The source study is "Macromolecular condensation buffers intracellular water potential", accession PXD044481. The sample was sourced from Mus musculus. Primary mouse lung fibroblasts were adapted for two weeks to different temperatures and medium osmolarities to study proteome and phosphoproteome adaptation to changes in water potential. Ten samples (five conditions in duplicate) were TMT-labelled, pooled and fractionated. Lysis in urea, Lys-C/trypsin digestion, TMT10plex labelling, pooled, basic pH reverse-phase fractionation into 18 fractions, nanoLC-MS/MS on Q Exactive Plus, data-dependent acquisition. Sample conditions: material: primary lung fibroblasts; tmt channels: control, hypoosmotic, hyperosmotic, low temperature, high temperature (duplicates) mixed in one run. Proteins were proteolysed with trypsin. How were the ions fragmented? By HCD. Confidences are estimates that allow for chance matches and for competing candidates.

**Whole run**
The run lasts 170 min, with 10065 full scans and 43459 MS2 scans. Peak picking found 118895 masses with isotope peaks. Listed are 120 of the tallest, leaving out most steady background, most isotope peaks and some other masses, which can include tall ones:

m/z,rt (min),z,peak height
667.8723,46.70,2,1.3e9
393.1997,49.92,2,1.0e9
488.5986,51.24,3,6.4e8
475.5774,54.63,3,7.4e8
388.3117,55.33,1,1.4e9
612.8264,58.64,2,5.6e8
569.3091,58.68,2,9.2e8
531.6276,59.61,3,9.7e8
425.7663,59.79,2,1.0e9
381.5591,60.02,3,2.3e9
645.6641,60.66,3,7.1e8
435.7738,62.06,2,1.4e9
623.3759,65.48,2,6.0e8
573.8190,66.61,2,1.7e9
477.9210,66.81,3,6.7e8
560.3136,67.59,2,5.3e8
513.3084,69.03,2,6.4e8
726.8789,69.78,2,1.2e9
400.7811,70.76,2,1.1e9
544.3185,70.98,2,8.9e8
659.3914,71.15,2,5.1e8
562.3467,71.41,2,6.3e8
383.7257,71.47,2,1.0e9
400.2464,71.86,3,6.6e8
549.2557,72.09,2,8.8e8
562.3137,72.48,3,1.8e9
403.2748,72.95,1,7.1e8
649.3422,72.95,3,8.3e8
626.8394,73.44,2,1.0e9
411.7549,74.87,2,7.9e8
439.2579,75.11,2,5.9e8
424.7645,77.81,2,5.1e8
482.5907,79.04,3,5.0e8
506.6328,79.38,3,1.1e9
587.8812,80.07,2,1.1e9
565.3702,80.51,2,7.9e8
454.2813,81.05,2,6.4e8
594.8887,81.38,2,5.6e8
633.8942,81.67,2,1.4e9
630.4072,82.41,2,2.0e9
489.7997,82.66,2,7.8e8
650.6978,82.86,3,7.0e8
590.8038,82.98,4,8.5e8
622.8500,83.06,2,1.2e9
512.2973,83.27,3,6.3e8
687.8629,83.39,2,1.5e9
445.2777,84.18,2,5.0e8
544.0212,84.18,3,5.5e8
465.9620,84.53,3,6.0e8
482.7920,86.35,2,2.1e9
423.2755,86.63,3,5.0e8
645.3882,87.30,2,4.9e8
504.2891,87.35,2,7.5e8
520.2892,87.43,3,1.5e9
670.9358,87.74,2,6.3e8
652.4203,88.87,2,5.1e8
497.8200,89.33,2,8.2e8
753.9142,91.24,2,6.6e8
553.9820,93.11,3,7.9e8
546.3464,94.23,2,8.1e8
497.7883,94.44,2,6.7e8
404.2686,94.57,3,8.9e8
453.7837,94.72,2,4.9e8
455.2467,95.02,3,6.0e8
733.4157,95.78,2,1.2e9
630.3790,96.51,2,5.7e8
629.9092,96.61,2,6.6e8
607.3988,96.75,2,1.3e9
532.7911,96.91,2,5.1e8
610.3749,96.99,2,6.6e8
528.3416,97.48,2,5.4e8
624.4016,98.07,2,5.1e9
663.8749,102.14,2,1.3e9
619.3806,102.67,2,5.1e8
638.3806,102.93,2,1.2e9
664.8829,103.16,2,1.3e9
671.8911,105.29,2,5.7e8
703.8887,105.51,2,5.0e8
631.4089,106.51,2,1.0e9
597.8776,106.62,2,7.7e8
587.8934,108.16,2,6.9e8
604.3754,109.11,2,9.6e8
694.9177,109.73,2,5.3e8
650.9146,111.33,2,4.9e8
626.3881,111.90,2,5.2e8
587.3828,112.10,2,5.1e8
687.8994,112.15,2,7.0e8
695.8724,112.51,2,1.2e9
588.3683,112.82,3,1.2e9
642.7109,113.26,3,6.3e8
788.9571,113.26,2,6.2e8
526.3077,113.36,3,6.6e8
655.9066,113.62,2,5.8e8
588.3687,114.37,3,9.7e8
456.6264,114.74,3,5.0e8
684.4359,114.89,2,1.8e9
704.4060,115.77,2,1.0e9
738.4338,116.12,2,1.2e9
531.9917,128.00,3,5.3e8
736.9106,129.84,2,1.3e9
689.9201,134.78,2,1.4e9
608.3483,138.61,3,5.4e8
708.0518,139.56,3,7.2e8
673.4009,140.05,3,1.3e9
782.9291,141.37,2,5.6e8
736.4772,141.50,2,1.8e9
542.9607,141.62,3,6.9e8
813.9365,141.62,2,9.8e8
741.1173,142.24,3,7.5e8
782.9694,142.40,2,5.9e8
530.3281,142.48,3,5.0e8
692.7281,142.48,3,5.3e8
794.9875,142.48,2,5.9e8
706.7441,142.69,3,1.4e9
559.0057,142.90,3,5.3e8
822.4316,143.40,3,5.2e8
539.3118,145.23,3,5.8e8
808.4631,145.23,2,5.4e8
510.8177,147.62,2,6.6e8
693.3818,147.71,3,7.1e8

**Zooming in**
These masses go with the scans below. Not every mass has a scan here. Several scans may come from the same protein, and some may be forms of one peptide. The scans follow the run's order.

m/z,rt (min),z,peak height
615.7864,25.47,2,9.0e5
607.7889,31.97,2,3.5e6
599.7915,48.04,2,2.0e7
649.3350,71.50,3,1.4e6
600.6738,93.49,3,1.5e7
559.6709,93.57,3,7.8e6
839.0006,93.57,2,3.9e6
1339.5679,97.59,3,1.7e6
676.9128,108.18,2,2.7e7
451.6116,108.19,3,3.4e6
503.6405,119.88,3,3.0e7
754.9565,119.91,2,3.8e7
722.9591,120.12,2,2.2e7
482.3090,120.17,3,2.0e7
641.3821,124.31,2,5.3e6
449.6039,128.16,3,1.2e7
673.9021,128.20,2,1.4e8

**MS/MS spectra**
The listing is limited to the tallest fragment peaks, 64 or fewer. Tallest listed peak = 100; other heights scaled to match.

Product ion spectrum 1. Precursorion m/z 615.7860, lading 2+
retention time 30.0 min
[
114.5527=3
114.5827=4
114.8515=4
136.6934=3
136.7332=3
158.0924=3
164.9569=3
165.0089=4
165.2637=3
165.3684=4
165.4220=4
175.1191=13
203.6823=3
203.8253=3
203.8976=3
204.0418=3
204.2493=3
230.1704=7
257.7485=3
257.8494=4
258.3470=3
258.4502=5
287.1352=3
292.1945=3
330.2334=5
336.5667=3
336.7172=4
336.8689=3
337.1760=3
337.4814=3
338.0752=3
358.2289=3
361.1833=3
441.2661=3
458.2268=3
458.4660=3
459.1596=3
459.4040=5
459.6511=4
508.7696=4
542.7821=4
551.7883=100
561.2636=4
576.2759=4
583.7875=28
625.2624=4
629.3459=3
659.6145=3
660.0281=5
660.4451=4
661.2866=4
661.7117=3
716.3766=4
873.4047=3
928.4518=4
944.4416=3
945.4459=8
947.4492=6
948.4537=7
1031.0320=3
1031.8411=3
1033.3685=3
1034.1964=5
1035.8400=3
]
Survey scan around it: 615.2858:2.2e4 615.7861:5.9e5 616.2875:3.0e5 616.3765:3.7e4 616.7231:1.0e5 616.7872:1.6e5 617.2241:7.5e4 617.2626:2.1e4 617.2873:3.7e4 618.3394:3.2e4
Call: (tmt)-GAM(ox)TSSM(ox)ER
Match confidence: 0.90
Peak annotations: y1 = 175.1191, y5 = 625.2624, b2 = 358.2289, y1-NH3 = 158.0924, y2-NH3 = 287.1352, y5-CH4SO = 561.2636, b3-CH4SO = 441.2661, b5-CH4SO = 629.3459, b6-CH4SO = 716.3766, a2 = 330.2334, precursor-CH4SO²⁺ = 583.7875, cleaved tag = 230.1704

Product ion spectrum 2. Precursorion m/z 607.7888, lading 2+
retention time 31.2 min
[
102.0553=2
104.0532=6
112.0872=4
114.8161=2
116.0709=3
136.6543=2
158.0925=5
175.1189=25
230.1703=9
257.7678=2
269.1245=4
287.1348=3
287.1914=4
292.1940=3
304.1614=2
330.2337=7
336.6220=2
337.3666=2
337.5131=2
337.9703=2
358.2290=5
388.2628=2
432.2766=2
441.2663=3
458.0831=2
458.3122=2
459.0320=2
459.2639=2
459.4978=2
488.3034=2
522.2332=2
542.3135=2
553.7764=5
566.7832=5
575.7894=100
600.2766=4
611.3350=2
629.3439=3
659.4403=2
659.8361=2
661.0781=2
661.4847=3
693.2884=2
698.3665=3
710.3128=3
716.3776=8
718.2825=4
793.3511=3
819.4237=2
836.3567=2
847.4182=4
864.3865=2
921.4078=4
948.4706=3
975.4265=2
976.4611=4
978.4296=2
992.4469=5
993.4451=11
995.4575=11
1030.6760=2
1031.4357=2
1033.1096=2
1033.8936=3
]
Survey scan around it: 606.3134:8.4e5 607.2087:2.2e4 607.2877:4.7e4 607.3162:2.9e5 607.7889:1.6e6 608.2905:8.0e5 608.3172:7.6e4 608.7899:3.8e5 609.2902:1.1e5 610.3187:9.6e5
Call: (tmt)-GAM(ox)TSSMER
Match confidence: 0.99
Peak annotations: y1 = 175.1189, y2 = 304.1614, y4 = 522.2332, y6 = 710.3128, b1 = 287.1914, b2 = 358.2290, y1-NH3 = 158.0925, y2-NH3 = 287.1348, y6-NH3 = 693.2884, y7-CH4SO = 793.3511, y8-CH4SO = 864.3865, b3-CH4SO = 441.2663, b4-CH4SO = 542.3135, b5-CH4SO = 629.3439, b6-CH4SO = 716.3776, b7-CH4SO = 847.4182, b8-CH4SO = 976.4611, a2 = 330.2337, precursor-CH4SO²⁺ = 575.7894, imm E = 102.0553, imm M = 104.0532, imm R-NH3 = 112.0872, cleaved tag = 230.1703

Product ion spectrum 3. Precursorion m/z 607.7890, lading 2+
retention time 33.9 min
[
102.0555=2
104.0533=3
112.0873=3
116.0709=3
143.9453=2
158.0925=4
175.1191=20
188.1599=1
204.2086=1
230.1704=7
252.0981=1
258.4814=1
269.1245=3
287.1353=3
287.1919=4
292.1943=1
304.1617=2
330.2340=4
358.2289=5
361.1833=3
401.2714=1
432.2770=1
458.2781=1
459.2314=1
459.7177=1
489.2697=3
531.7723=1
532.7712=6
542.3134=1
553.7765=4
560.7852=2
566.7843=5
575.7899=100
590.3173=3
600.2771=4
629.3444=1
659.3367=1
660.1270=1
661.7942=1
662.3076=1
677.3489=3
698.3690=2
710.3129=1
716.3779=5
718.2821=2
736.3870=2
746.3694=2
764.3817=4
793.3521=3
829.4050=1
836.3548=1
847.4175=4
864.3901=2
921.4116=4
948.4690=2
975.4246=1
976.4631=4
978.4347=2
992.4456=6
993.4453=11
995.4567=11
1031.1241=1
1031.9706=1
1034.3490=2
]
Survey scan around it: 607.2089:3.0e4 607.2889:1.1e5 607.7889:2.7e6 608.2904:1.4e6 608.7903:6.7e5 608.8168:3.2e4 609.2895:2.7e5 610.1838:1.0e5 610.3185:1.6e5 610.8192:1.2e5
The same precursor as scan 2, but 3 min later. A modification may sit on another residue here, which would move the fragments between the two sites. The peaks in common include scan 2's b1, b2, y1 and y2.
Call: (tmt)-GAMTSSM(ox)ER
Match confidence: 0.99
Peak annotations: y1 = 175.1191, y2 = 304.1617, b1 = 287.1919, b2 = 358.2289, b3 = 489.2697, b4 = 590.3173, b5 = 677.3489, b6 = 764.3817, y1-NH3 = 158.0925, y2-NH3 = 287.1353, y6-CH4SO = 662.3076, y7-CH4SO = 793.3521, y8-CH4SO = 864.3901, b5-H2O = 659.3367, b6-H2O = 746.3694, b7-CH4SO = 847.4175, b8-CH4SO = 976.4631, a2 = 330.2340, a6 = 736.3870, precursor-CH4SO²⁺ = 575.7899, imm E = 102.0555, imm M = 104.0533, imm R-NH3 = 112.0873, cleaved tag = 230.1704

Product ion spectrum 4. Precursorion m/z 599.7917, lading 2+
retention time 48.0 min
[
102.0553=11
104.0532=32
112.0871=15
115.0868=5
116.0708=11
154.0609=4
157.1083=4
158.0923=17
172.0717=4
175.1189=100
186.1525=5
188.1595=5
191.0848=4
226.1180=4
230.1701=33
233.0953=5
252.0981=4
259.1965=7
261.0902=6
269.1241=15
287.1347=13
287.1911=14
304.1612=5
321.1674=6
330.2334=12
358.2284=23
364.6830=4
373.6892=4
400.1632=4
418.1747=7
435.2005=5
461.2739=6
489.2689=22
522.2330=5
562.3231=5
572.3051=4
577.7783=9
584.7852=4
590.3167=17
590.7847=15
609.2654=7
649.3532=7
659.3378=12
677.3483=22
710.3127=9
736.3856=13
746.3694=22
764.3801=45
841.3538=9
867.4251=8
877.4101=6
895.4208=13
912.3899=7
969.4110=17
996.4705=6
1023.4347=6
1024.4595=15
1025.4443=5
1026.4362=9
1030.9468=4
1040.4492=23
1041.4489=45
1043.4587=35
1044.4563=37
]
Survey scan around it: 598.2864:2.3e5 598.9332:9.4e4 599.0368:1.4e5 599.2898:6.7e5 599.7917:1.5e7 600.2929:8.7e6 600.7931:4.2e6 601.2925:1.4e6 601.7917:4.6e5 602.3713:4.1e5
Relative to scan 2, this peptide measures about 15.99 Da lighter. The peaks in common include that scan's b1, b2, y1, y2, y4 and y6.
Call: (tmt)-GAMTSSMER
Match confidence: 0.99
Peak annotations: y1 = 175.1189, y2 = 304.1612, y3 = 435.2005, y4 = 522.2330, y5 = 609.2654, y6 = 710.3127, y7 = 841.3538, y8 = 912.3899, b1 = 287.1911, b2 = 358.2284, b3 = 489.2689, b4 = 590.3167, b5 = 677.3483, b6 = 764.3801, b7 = 895.4208, b8 = 1024.4595, y1-H2O = 157.1083, y1-NH3 = 158.0923, y2-NH3 = 287.1347, y3-NH3 = 418.1747, b4-H2O = 572.3051, b5-H2O = 659.3378, b6-H2O = 746.3694, b7-H2O = 877.4101, a1 = 259.1965, a2 = 330.2334, a3 = 461.2739, a4 = 562.3231, a5 = 649.3532, a6 = 736.3856, a7 = 867.4251, a8 = 996.4705, precursor-H2O²⁺ = 590.7847, MT internal = 233.0953, ME internal = 261.0902, imm E = 102.0553, imm M = 104.0532, imm R-NH3 = 112.0871, cleaved tag = 230.1701

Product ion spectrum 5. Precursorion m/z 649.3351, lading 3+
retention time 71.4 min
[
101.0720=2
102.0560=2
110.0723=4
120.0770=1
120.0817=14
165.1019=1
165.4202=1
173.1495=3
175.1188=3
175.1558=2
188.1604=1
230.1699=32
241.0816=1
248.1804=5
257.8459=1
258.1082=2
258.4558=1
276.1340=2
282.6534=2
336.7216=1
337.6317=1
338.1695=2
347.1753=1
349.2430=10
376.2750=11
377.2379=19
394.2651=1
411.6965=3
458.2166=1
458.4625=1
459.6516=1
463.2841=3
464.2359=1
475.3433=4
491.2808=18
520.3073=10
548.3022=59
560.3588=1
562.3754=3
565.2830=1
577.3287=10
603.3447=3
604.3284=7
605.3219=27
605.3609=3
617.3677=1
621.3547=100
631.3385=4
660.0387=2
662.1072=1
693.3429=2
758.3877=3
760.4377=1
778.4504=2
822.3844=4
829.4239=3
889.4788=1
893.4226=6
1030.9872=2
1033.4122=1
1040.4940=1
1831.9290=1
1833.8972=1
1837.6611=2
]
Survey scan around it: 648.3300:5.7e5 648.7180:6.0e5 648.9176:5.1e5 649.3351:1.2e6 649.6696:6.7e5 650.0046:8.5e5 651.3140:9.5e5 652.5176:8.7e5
Call: (tmt)-SM(ox)TQEAFQESSVK(tmt)
Match confidence: 0.90
Peak annotations: y1 = 376.2750, y2 = 475.3433, y3 = 562.3754, y5 = 778.4504, b2 = 464.2359, b3 = 565.2830, b4 = 693.3429, b5 = 822.3844, b6 = 893.4226, b7 = 1040.4940, y5-H2O = 760.4377, y6-NH3 = 889.4788, b5-CH4SO = 758.3877, b6-CH4SO = 829.4239, imm Q = 101.0720, imm E = 102.0560, imm F = 120.0817, cleaved tag = 230.1699

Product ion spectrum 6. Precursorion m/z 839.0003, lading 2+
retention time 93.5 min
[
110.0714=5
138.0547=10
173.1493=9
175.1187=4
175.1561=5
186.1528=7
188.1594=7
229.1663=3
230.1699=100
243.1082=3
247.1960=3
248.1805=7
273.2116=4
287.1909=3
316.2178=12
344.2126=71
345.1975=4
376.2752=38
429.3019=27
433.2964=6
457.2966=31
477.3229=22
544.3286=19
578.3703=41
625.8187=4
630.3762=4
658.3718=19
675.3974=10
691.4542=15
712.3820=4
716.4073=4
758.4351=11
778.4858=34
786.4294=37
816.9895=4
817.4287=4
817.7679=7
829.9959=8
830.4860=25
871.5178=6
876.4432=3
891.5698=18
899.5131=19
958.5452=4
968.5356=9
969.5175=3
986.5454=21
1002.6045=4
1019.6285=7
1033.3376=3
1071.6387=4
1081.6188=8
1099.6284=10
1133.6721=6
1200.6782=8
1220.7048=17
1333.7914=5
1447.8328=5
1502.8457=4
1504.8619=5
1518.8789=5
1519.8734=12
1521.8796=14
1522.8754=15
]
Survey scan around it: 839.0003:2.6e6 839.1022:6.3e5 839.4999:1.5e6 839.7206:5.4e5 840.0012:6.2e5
Call: (tmt)-NISNQLSITTK(tmt)
Match confidence: 0.99
Peak annotations: y1 = 376.2752, y2 = 477.3229, y3 = 578.3703, y4 = 691.4542, y5 = 778.4858, y6 = 891.5698, y7 = 1019.6285, y8 = 1133.6721, y9 = 1220.7048, y10 = 1333.7914, b1 = 344.2126, b2 = 457.2966, b3 = 544.3286, b4 = 658.3718, b5 = 786.4294, b6 = 899.5131, b7 = 986.5454, b8 = 1099.6284, b9 = 1200.6782, y7-NH3 = 1002.6045, b7-H2O = 968.5356, b7-NH3 = 969.5175, b8-H2O = 1081.6188, a1 = 316.2178, a2 = 429.3019, a4 = 630.3762, a5 = 758.4351, a6 = 871.5178, a7 = 958.5452, a8 = 1071.6387, precursor-H2O²⁺ = 829.9959, precursor-NH3²⁺ = 830.4860, NQ internal = 243.1082, cleaved tag = 230.1699

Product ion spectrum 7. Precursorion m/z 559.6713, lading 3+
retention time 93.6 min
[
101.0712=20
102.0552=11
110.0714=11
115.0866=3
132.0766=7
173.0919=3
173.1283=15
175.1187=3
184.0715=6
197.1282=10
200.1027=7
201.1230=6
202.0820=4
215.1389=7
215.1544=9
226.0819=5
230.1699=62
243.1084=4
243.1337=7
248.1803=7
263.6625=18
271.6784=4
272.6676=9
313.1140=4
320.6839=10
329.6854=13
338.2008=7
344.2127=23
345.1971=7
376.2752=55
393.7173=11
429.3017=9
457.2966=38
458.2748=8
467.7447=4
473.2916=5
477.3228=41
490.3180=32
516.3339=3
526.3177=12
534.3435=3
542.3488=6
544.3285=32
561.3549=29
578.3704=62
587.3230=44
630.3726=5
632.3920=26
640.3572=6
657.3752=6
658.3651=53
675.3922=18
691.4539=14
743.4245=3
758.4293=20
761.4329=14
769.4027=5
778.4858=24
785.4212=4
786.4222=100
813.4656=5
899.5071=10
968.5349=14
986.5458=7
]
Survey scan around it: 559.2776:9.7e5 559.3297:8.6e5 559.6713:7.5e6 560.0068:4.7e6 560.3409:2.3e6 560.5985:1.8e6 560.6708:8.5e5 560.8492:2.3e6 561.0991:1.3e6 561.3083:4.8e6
Same neutral mass as scan 6, at another charge and at about the same time. Recurring here: scan 6's b5, b6, b7, y1, y2, y3, y4 and y5.
Call: (tmt)-NISNQLSITTK(tmt)
Match confidence: 0.99
Peak annotations: y1 = 376.2752, y2 = 477.3228, y3 = 578.3704, y4 = 691.4539, y5 = 778.4858, b1 = 344.2127, b2 = 457.2966, b3 = 544.3285, b4 = 658.3651, b5 = 786.4222, b6 = 899.5071, b7 = 986.5458, b3-H2O = 526.3177, b4-H2O = 640.3572, b5-NH3 = 769.4027, b7-H2O = 968.5349, a2 = 429.3017, a3 = 516.3339, a4 = 630.3726, a5 = 758.4293, IS-CO internal = 173.1283, SN-H2O internal = 184.0715, IT-H2O internal = 197.1282, IS internal = 201.1230, SN internal = 202.0820, IT internal = 215.1389, NQ internal = 243.1084, imm Q = 101.0712, cleaved tag = 230.1699

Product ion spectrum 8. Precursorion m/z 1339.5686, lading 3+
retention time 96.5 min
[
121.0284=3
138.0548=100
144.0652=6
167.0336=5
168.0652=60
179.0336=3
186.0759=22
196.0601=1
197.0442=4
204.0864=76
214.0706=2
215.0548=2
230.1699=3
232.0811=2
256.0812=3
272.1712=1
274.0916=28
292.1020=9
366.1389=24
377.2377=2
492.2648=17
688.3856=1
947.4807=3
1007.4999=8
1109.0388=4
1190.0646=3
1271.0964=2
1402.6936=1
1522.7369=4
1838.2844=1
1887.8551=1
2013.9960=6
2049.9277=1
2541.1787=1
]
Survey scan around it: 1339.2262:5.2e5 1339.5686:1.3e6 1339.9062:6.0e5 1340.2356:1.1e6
Call: none found

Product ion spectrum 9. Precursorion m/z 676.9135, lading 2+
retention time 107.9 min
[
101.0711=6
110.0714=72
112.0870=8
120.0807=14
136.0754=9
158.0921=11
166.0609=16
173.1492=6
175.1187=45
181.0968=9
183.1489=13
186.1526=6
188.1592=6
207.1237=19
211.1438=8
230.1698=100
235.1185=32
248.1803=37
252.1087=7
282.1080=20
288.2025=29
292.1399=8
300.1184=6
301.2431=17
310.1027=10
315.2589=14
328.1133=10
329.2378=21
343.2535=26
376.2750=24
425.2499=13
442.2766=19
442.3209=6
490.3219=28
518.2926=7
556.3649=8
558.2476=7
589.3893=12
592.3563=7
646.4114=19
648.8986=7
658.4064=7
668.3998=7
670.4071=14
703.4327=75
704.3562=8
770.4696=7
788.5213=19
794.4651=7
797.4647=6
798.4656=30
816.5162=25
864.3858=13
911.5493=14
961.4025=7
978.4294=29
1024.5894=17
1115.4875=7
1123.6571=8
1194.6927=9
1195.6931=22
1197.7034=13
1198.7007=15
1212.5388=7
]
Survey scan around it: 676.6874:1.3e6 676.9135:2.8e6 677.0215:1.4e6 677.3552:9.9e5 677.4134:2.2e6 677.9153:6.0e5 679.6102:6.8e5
Call: (tmt)-VNLNQIPLGR
Match confidence: 0.98
Peak annotations: y1 = 175.1187, y4 = 442.2766, y7 = 797.4647, y9 = 1024.5894, b1 = 329.2378, b3 = 556.3649, b4 = 670.4071, b5 = 798.4656, b6 = 911.5493, y1-NH3 = 158.0921, y4-NH3 = 425.2499, a1 = 301.2431, a5 = 770.4696, precursor-NH3²⁺ = 668.3998, imm Q = 101.0711, imm R-NH3 = 112.0870, cleaved tag = 230.1698
Probably co-isolated: (tmt)-IFVGGIPHNC(cam)GETELR (3+), giving y2 = 288.2025, b2 = 490.3219, y4 = 518.2926, b3 = 589.3893, b4 = 646.4114, b5 = 703.4327, y6 = 704.3562, b6 = 816.5162, y7 = 864.3858, y8 = 978.4294, y9 = 1115.4875, y10 = 1212.5388

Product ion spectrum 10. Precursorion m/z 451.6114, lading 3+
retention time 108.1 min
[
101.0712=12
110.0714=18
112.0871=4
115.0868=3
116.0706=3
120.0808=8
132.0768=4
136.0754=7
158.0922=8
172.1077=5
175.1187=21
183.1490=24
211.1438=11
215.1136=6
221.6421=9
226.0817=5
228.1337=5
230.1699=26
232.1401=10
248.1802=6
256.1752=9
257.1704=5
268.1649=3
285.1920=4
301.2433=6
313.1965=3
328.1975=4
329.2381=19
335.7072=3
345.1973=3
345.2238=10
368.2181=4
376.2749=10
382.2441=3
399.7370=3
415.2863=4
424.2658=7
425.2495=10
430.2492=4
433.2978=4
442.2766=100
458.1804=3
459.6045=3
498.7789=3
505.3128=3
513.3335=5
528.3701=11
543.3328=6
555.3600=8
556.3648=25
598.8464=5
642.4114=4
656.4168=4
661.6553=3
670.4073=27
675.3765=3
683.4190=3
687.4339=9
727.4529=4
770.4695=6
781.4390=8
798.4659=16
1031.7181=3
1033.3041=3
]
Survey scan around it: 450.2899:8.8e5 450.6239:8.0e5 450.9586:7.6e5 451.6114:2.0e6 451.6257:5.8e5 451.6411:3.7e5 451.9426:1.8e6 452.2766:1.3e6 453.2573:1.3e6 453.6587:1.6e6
Same neutral mass as scan 9, in a different charge state and at about the same time. Recurring here: that scan's b1, b3, b4, b5, y1 and y4.
Call: (tmt)-VNLNQIPLGR
Match confidence: 0.99
Peak annotations: y1 = 175.1187, y2 = 232.1401, y3 = 345.2238, y4 = 442.2766, y4²⁺ = 221.6421, y5 = 555.3600, y6 = 683.4190, b1 = 329.2381, b3 = 556.3648, b4 = 670.4073, b5 = 798.4659, y1-NH3 = 158.0922, y2-NH3 = 215.1136, y3-NH3 = 328.1975, y4-H2O = 424.2658, y4-NH3 = 425.2495, b5-NH3 = 781.4390, a1 = 301.2433, a2 = 415.2863, a3 = 528.3701, a4 = 642.4114, a5 = 770.4695, IP-CO internal = 183.1490, IP internal = 211.1438, NL internal = 228.1337, PLG internal = 268.1649, imm Q = 101.0712, imm R-NH3 = 112.0871, cleaved tag = 230.1699

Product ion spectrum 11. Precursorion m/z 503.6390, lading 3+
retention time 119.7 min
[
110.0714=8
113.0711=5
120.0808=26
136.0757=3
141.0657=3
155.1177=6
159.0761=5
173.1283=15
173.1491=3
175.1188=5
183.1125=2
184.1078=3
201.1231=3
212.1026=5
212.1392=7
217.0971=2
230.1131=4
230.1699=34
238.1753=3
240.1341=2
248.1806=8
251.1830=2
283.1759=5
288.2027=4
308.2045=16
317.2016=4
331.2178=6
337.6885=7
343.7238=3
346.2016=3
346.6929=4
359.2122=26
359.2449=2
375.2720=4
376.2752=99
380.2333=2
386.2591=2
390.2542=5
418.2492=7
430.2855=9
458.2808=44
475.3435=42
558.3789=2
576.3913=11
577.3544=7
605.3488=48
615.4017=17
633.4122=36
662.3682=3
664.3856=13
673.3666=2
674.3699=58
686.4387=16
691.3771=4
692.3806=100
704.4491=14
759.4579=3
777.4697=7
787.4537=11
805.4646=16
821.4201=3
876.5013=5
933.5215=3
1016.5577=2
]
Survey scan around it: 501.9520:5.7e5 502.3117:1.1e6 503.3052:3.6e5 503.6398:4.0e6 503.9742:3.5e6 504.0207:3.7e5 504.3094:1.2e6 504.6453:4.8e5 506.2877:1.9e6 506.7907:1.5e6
Call: (tmt)-EVFSIAGTVK(tmt)
Match confidence: 0.99
Peak annotations: y1 = 376.2752, y2 = 475.3435, y2²⁺ = 238.1753, y3 = 576.3913, y4 = 633.4122, y5 = 704.4491, b1 = 359.2122, b2 = 458.2808, b3 = 605.3488, b4 = 692.3806, b5 = 805.4646, b6 = 876.5013, b7 = 933.5215, y1-NH3 = 359.2449, y3-H2O = 558.3789, y4-H2O = 615.4017, y4-H2O²⁺ = 308.2045, y5-H2O = 686.4387, y5-H2O²⁺ = 343.7238, b4-H2O = 674.3699, b5-H2O = 787.4537, b8-H2O = 1016.5577, a1 = 331.2178, a2 = 430.2855, a3 = 577.3544, a4 = 664.3856, a5 = 777.4697, GT-H2O internal = 141.0657, GT internal = 159.0761, SI-CO internal = 173.1283, SI-H2O internal = 183.1125, SI internal = 201.1231, AGT-H2O internal = 212.1026, AGT internal = 230.1131, imm F = 120.0808, cleaved tag = 230.1699

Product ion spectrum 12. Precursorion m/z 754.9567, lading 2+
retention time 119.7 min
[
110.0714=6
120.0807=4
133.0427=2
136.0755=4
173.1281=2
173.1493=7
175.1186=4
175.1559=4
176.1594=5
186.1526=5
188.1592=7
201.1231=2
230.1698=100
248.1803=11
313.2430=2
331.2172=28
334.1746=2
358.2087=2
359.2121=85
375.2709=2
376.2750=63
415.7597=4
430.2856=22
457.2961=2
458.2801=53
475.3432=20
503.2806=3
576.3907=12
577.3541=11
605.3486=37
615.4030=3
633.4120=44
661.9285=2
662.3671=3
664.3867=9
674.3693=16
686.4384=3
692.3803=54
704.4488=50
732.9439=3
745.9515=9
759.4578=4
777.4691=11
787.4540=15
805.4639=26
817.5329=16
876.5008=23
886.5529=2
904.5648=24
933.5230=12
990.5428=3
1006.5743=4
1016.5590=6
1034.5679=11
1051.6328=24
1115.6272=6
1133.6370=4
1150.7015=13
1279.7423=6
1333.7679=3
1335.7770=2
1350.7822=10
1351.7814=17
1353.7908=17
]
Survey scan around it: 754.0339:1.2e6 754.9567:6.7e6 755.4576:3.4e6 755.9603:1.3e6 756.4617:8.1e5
Same neutral mass as scan 11, at another charge and at about the same time. The peaks in common include scan 11's b5, b6, b7, y1, y2, y3, y4 and y5.
Call: (tmt)-EVFSIAGTVK(tmt)
Match confidence: 0.99
Peak annotations: y1 = 376.2750, y2 = 475.3432, y3 = 576.3907, y4 = 633.4120, y5 = 704.4488, y6 = 817.5329, y7 = 904.5648, y8 = 1051.6328, y9 = 1150.7015, b1 = 359.2121, b2 = 458.2801, b3 = 605.3486, b4 = 692.3803, b5 = 805.4639, b6 = 876.5008, b7 = 933.5230, b8 = 1034.5679, b9 = 1133.6370, y4-H2O = 615.4030, y5-H2O = 686.4384, y7-H2O = 886.5529, b4-H2O = 674.3693, b5-H2O = 787.4540, b8-H2O = 1016.5590, b9-H2O = 1115.6272, a1 = 331.2172, a2 = 430.2856, a3 = 577.3541, a4 = 664.3867, a5 = 777.4691, a8 = 1006.5743, precursor-H2O²⁺ = 745.9515, SI-CO internal = 173.1281, SI internal = 201.1231, VFS internal = 334.1746, imm F = 120.0807, cleaved tag = 230.1698

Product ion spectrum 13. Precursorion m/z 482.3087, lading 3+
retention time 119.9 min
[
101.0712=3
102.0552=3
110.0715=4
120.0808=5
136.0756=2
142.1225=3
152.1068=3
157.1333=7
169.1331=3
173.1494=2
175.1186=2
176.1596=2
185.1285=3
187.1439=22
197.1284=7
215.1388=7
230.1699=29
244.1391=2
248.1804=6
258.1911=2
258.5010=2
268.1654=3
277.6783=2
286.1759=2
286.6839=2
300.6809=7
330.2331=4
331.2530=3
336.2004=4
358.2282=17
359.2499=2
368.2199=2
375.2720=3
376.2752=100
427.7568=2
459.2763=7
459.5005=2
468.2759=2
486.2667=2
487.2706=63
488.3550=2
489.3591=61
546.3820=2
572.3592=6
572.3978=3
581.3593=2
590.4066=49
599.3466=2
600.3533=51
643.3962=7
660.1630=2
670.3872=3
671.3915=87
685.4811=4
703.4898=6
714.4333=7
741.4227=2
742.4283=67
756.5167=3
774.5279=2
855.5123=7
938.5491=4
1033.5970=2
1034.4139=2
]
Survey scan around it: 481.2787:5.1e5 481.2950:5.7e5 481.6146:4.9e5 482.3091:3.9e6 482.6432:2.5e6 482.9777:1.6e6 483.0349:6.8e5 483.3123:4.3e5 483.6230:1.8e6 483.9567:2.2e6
Call: (tmt)-QELAALTLK(tmt)
Match confidence: 0.99
Peak annotations: y1 = 376.2752, y2 = 489.3591, y3 = 590.4066, y4 = 703.4898, y5 = 774.5279, b1 = 358.2282, b2 = 487.2706, b3 = 600.3533, b4 = 671.3915, b5 = 742.4283, b6 = 855.5123, y1-NH3 = 359.2499, y3-H2O = 572.3978, y4-H2O = 685.4811, y5-H2O = 756.5167, b7-H2O = 938.5491, a1 = 330.2331, a2 = 459.2763, a3 = 572.3592, a4 = 643.3962, a5 = 714.4333, LA-CO internal = 157.1333, LA internal = 185.1285, LT-CO internal = 187.1439, LT-H2O internal = 197.1284, LT internal = 215.1388, ALT-H2O internal = 268.1654, ALT internal = 286.1759, imm Q = 101.0712, imm E = 102.0552, cleaved tag = 230.1699

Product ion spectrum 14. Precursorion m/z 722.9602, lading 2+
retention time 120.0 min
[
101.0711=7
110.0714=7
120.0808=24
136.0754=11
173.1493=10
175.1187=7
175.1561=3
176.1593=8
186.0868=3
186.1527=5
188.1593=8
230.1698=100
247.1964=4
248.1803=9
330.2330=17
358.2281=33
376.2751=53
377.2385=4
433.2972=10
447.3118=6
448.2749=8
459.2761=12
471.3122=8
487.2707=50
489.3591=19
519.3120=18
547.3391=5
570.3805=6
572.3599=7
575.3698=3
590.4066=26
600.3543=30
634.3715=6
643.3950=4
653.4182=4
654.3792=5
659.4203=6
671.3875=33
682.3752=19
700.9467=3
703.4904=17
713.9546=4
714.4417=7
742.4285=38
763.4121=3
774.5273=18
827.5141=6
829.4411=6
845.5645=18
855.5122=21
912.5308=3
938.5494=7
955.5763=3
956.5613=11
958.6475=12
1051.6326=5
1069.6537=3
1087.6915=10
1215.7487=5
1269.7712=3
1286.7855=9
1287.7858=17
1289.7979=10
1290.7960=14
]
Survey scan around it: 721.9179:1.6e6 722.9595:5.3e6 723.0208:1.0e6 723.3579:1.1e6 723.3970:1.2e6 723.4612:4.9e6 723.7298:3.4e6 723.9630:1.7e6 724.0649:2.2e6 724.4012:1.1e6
Same neutral mass as scan 13, at another charge and at about the same time. The peaks in common include scan 13's b4, b5, b6, y1, y2, y3, y4 and y5.
Call: (tmt)-QELAALTLK(tmt)
Match confidence: 0.99
Peak annotations: y1 = 376.2751, y2 = 489.3591, y3 = 590.4066, y4 = 703.4904, y5 = 774.5273, y6 = 845.5645, y7 = 958.6475, y8 = 1087.6915, b1 = 358.2281, b2 = 487.2707, b3 = 600.3543, b4 = 671.3875, b5 = 742.4285, b6 = 855.5122, b7 = 956.5613, b8 = 1069.6537, y7-NH3²⁺ = 471.3122, b7-H2O = 938.5494, b8-H2O = 1051.6326, a1 = 330.2330, a2 = 459.2761, a3 = 572.3599, a4 = 643.3950, a6 = 827.5141, precursor-H2O²⁺ = 713.9546, precursor-NH3²⁺ = 714.4417, imm Q = 101.0711, cleaved tag = 230.1698

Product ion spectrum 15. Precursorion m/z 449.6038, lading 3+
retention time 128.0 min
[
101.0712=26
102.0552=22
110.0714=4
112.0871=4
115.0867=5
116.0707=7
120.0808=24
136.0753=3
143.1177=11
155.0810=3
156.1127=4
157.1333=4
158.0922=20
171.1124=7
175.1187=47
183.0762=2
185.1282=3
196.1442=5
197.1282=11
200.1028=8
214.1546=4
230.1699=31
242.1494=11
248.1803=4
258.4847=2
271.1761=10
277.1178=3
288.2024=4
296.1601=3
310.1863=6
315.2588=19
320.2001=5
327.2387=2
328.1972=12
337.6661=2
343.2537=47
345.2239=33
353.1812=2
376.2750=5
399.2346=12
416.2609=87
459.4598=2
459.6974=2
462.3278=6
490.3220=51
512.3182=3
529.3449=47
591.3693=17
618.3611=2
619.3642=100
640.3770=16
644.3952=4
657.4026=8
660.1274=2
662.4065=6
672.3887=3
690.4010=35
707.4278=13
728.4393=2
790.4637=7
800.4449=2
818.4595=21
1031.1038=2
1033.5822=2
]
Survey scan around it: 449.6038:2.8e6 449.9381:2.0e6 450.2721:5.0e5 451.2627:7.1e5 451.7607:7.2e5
Call: (tmt)-IFEAQIAGLR
Match confidence: 0.99
Peak annotations: y1 = 175.1187, y2 = 288.2024, y3 = 345.2239, y4 = 416.2609, y5 = 529.3449, y6 = 657.4026, y7 = 728.4393, b1 = 343.2537, b2 = 490.3220, b3 = 619.3642, b4 = 690.4010, b5 = 818.4595, y1-NH3 = 158.0922, y2-NH3 = 271.1761, y3-NH3 = 328.1972, y4-NH3 = 399.2346, y5-NH3 = 512.3182, y6-NH3 = 640.3770, b4-H2O = 672.3887, b5-H2O = 800.4449, a1 = 315.2588, a2 = 462.3278, a3 = 591.3693, a4 = 662.4065, a5 = 790.4637, GL-CO internal = 143.1177, IA-CO internal = 157.1333, GL internal = 171.1124, IA internal = 185.1282, AQ internal = 200.1028, QI-CO internal = 214.1546, QI internal = 242.1494, FE internal = 277.1178, imm Q = 101.0712, imm E = 102.0552, imm R-NH3 = 112.0871, imm F = 120.0808, cleaved tag = 230.1699

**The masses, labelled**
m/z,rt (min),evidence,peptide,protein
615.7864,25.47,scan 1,(tmt)-GAM(ox)TSSM(ox)ER,Myef2
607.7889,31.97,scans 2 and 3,(tmt)-GAMTSSM(ox)ER,Myef2
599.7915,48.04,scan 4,(tmt)-GAMTSSMER,Myef2
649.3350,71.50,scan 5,(tmt)-SM(ox)TQEAFQESSVK(tmt),Sun2
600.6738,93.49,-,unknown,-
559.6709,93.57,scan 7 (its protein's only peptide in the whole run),(tmt)-NISNQLSITTK(tmt),Scrn3 (rests on one peptide)
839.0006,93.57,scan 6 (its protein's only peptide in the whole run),(tmt)-NISNQLSITTK(tmt),Scrn3 (rests on one peptide)
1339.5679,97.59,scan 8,unknown,-
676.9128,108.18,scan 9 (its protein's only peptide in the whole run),(tmt)-VNLNQIPLGR,Spryd7 (rests on one peptide)
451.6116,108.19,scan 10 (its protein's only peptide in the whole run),(tmt)-VNLNQIPLGR,Spryd7 (rests on one peptide)
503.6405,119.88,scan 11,(tmt)-EVFSIAGTVK(tmt),Myef2
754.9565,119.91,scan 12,(tmt)-EVFSIAGTVK(tmt),Myef2
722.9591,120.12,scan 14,(tmt)-QELAALTLK(tmt),Sun2
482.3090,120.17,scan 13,(tmt)-QELAALTLK(tmt),Sun2
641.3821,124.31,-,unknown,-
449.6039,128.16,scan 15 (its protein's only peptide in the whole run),(tmt)-IFEAQIAGLR,Krt7 (or a close relative) (rests on one peptide)
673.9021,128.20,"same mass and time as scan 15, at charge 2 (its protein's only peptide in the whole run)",(tmt)-IFEAQIAGLR,Krt7 (or a close relative) (rests on one peptide)

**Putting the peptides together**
- Scans 1, 2, 3, 4, 11 and 12: 2 peptides of Myelin expression factor 2 (Myef2, Q8C854). These scans cover residues 242-251 and 398-406 of its 591 residues.
- Scans 5, 13 and 14: 2 peptides of SUN domain-containing protein 2 (Sun2, Q8BJS4). These scans cover residues 411-423 and 437-445 of its 731 residues.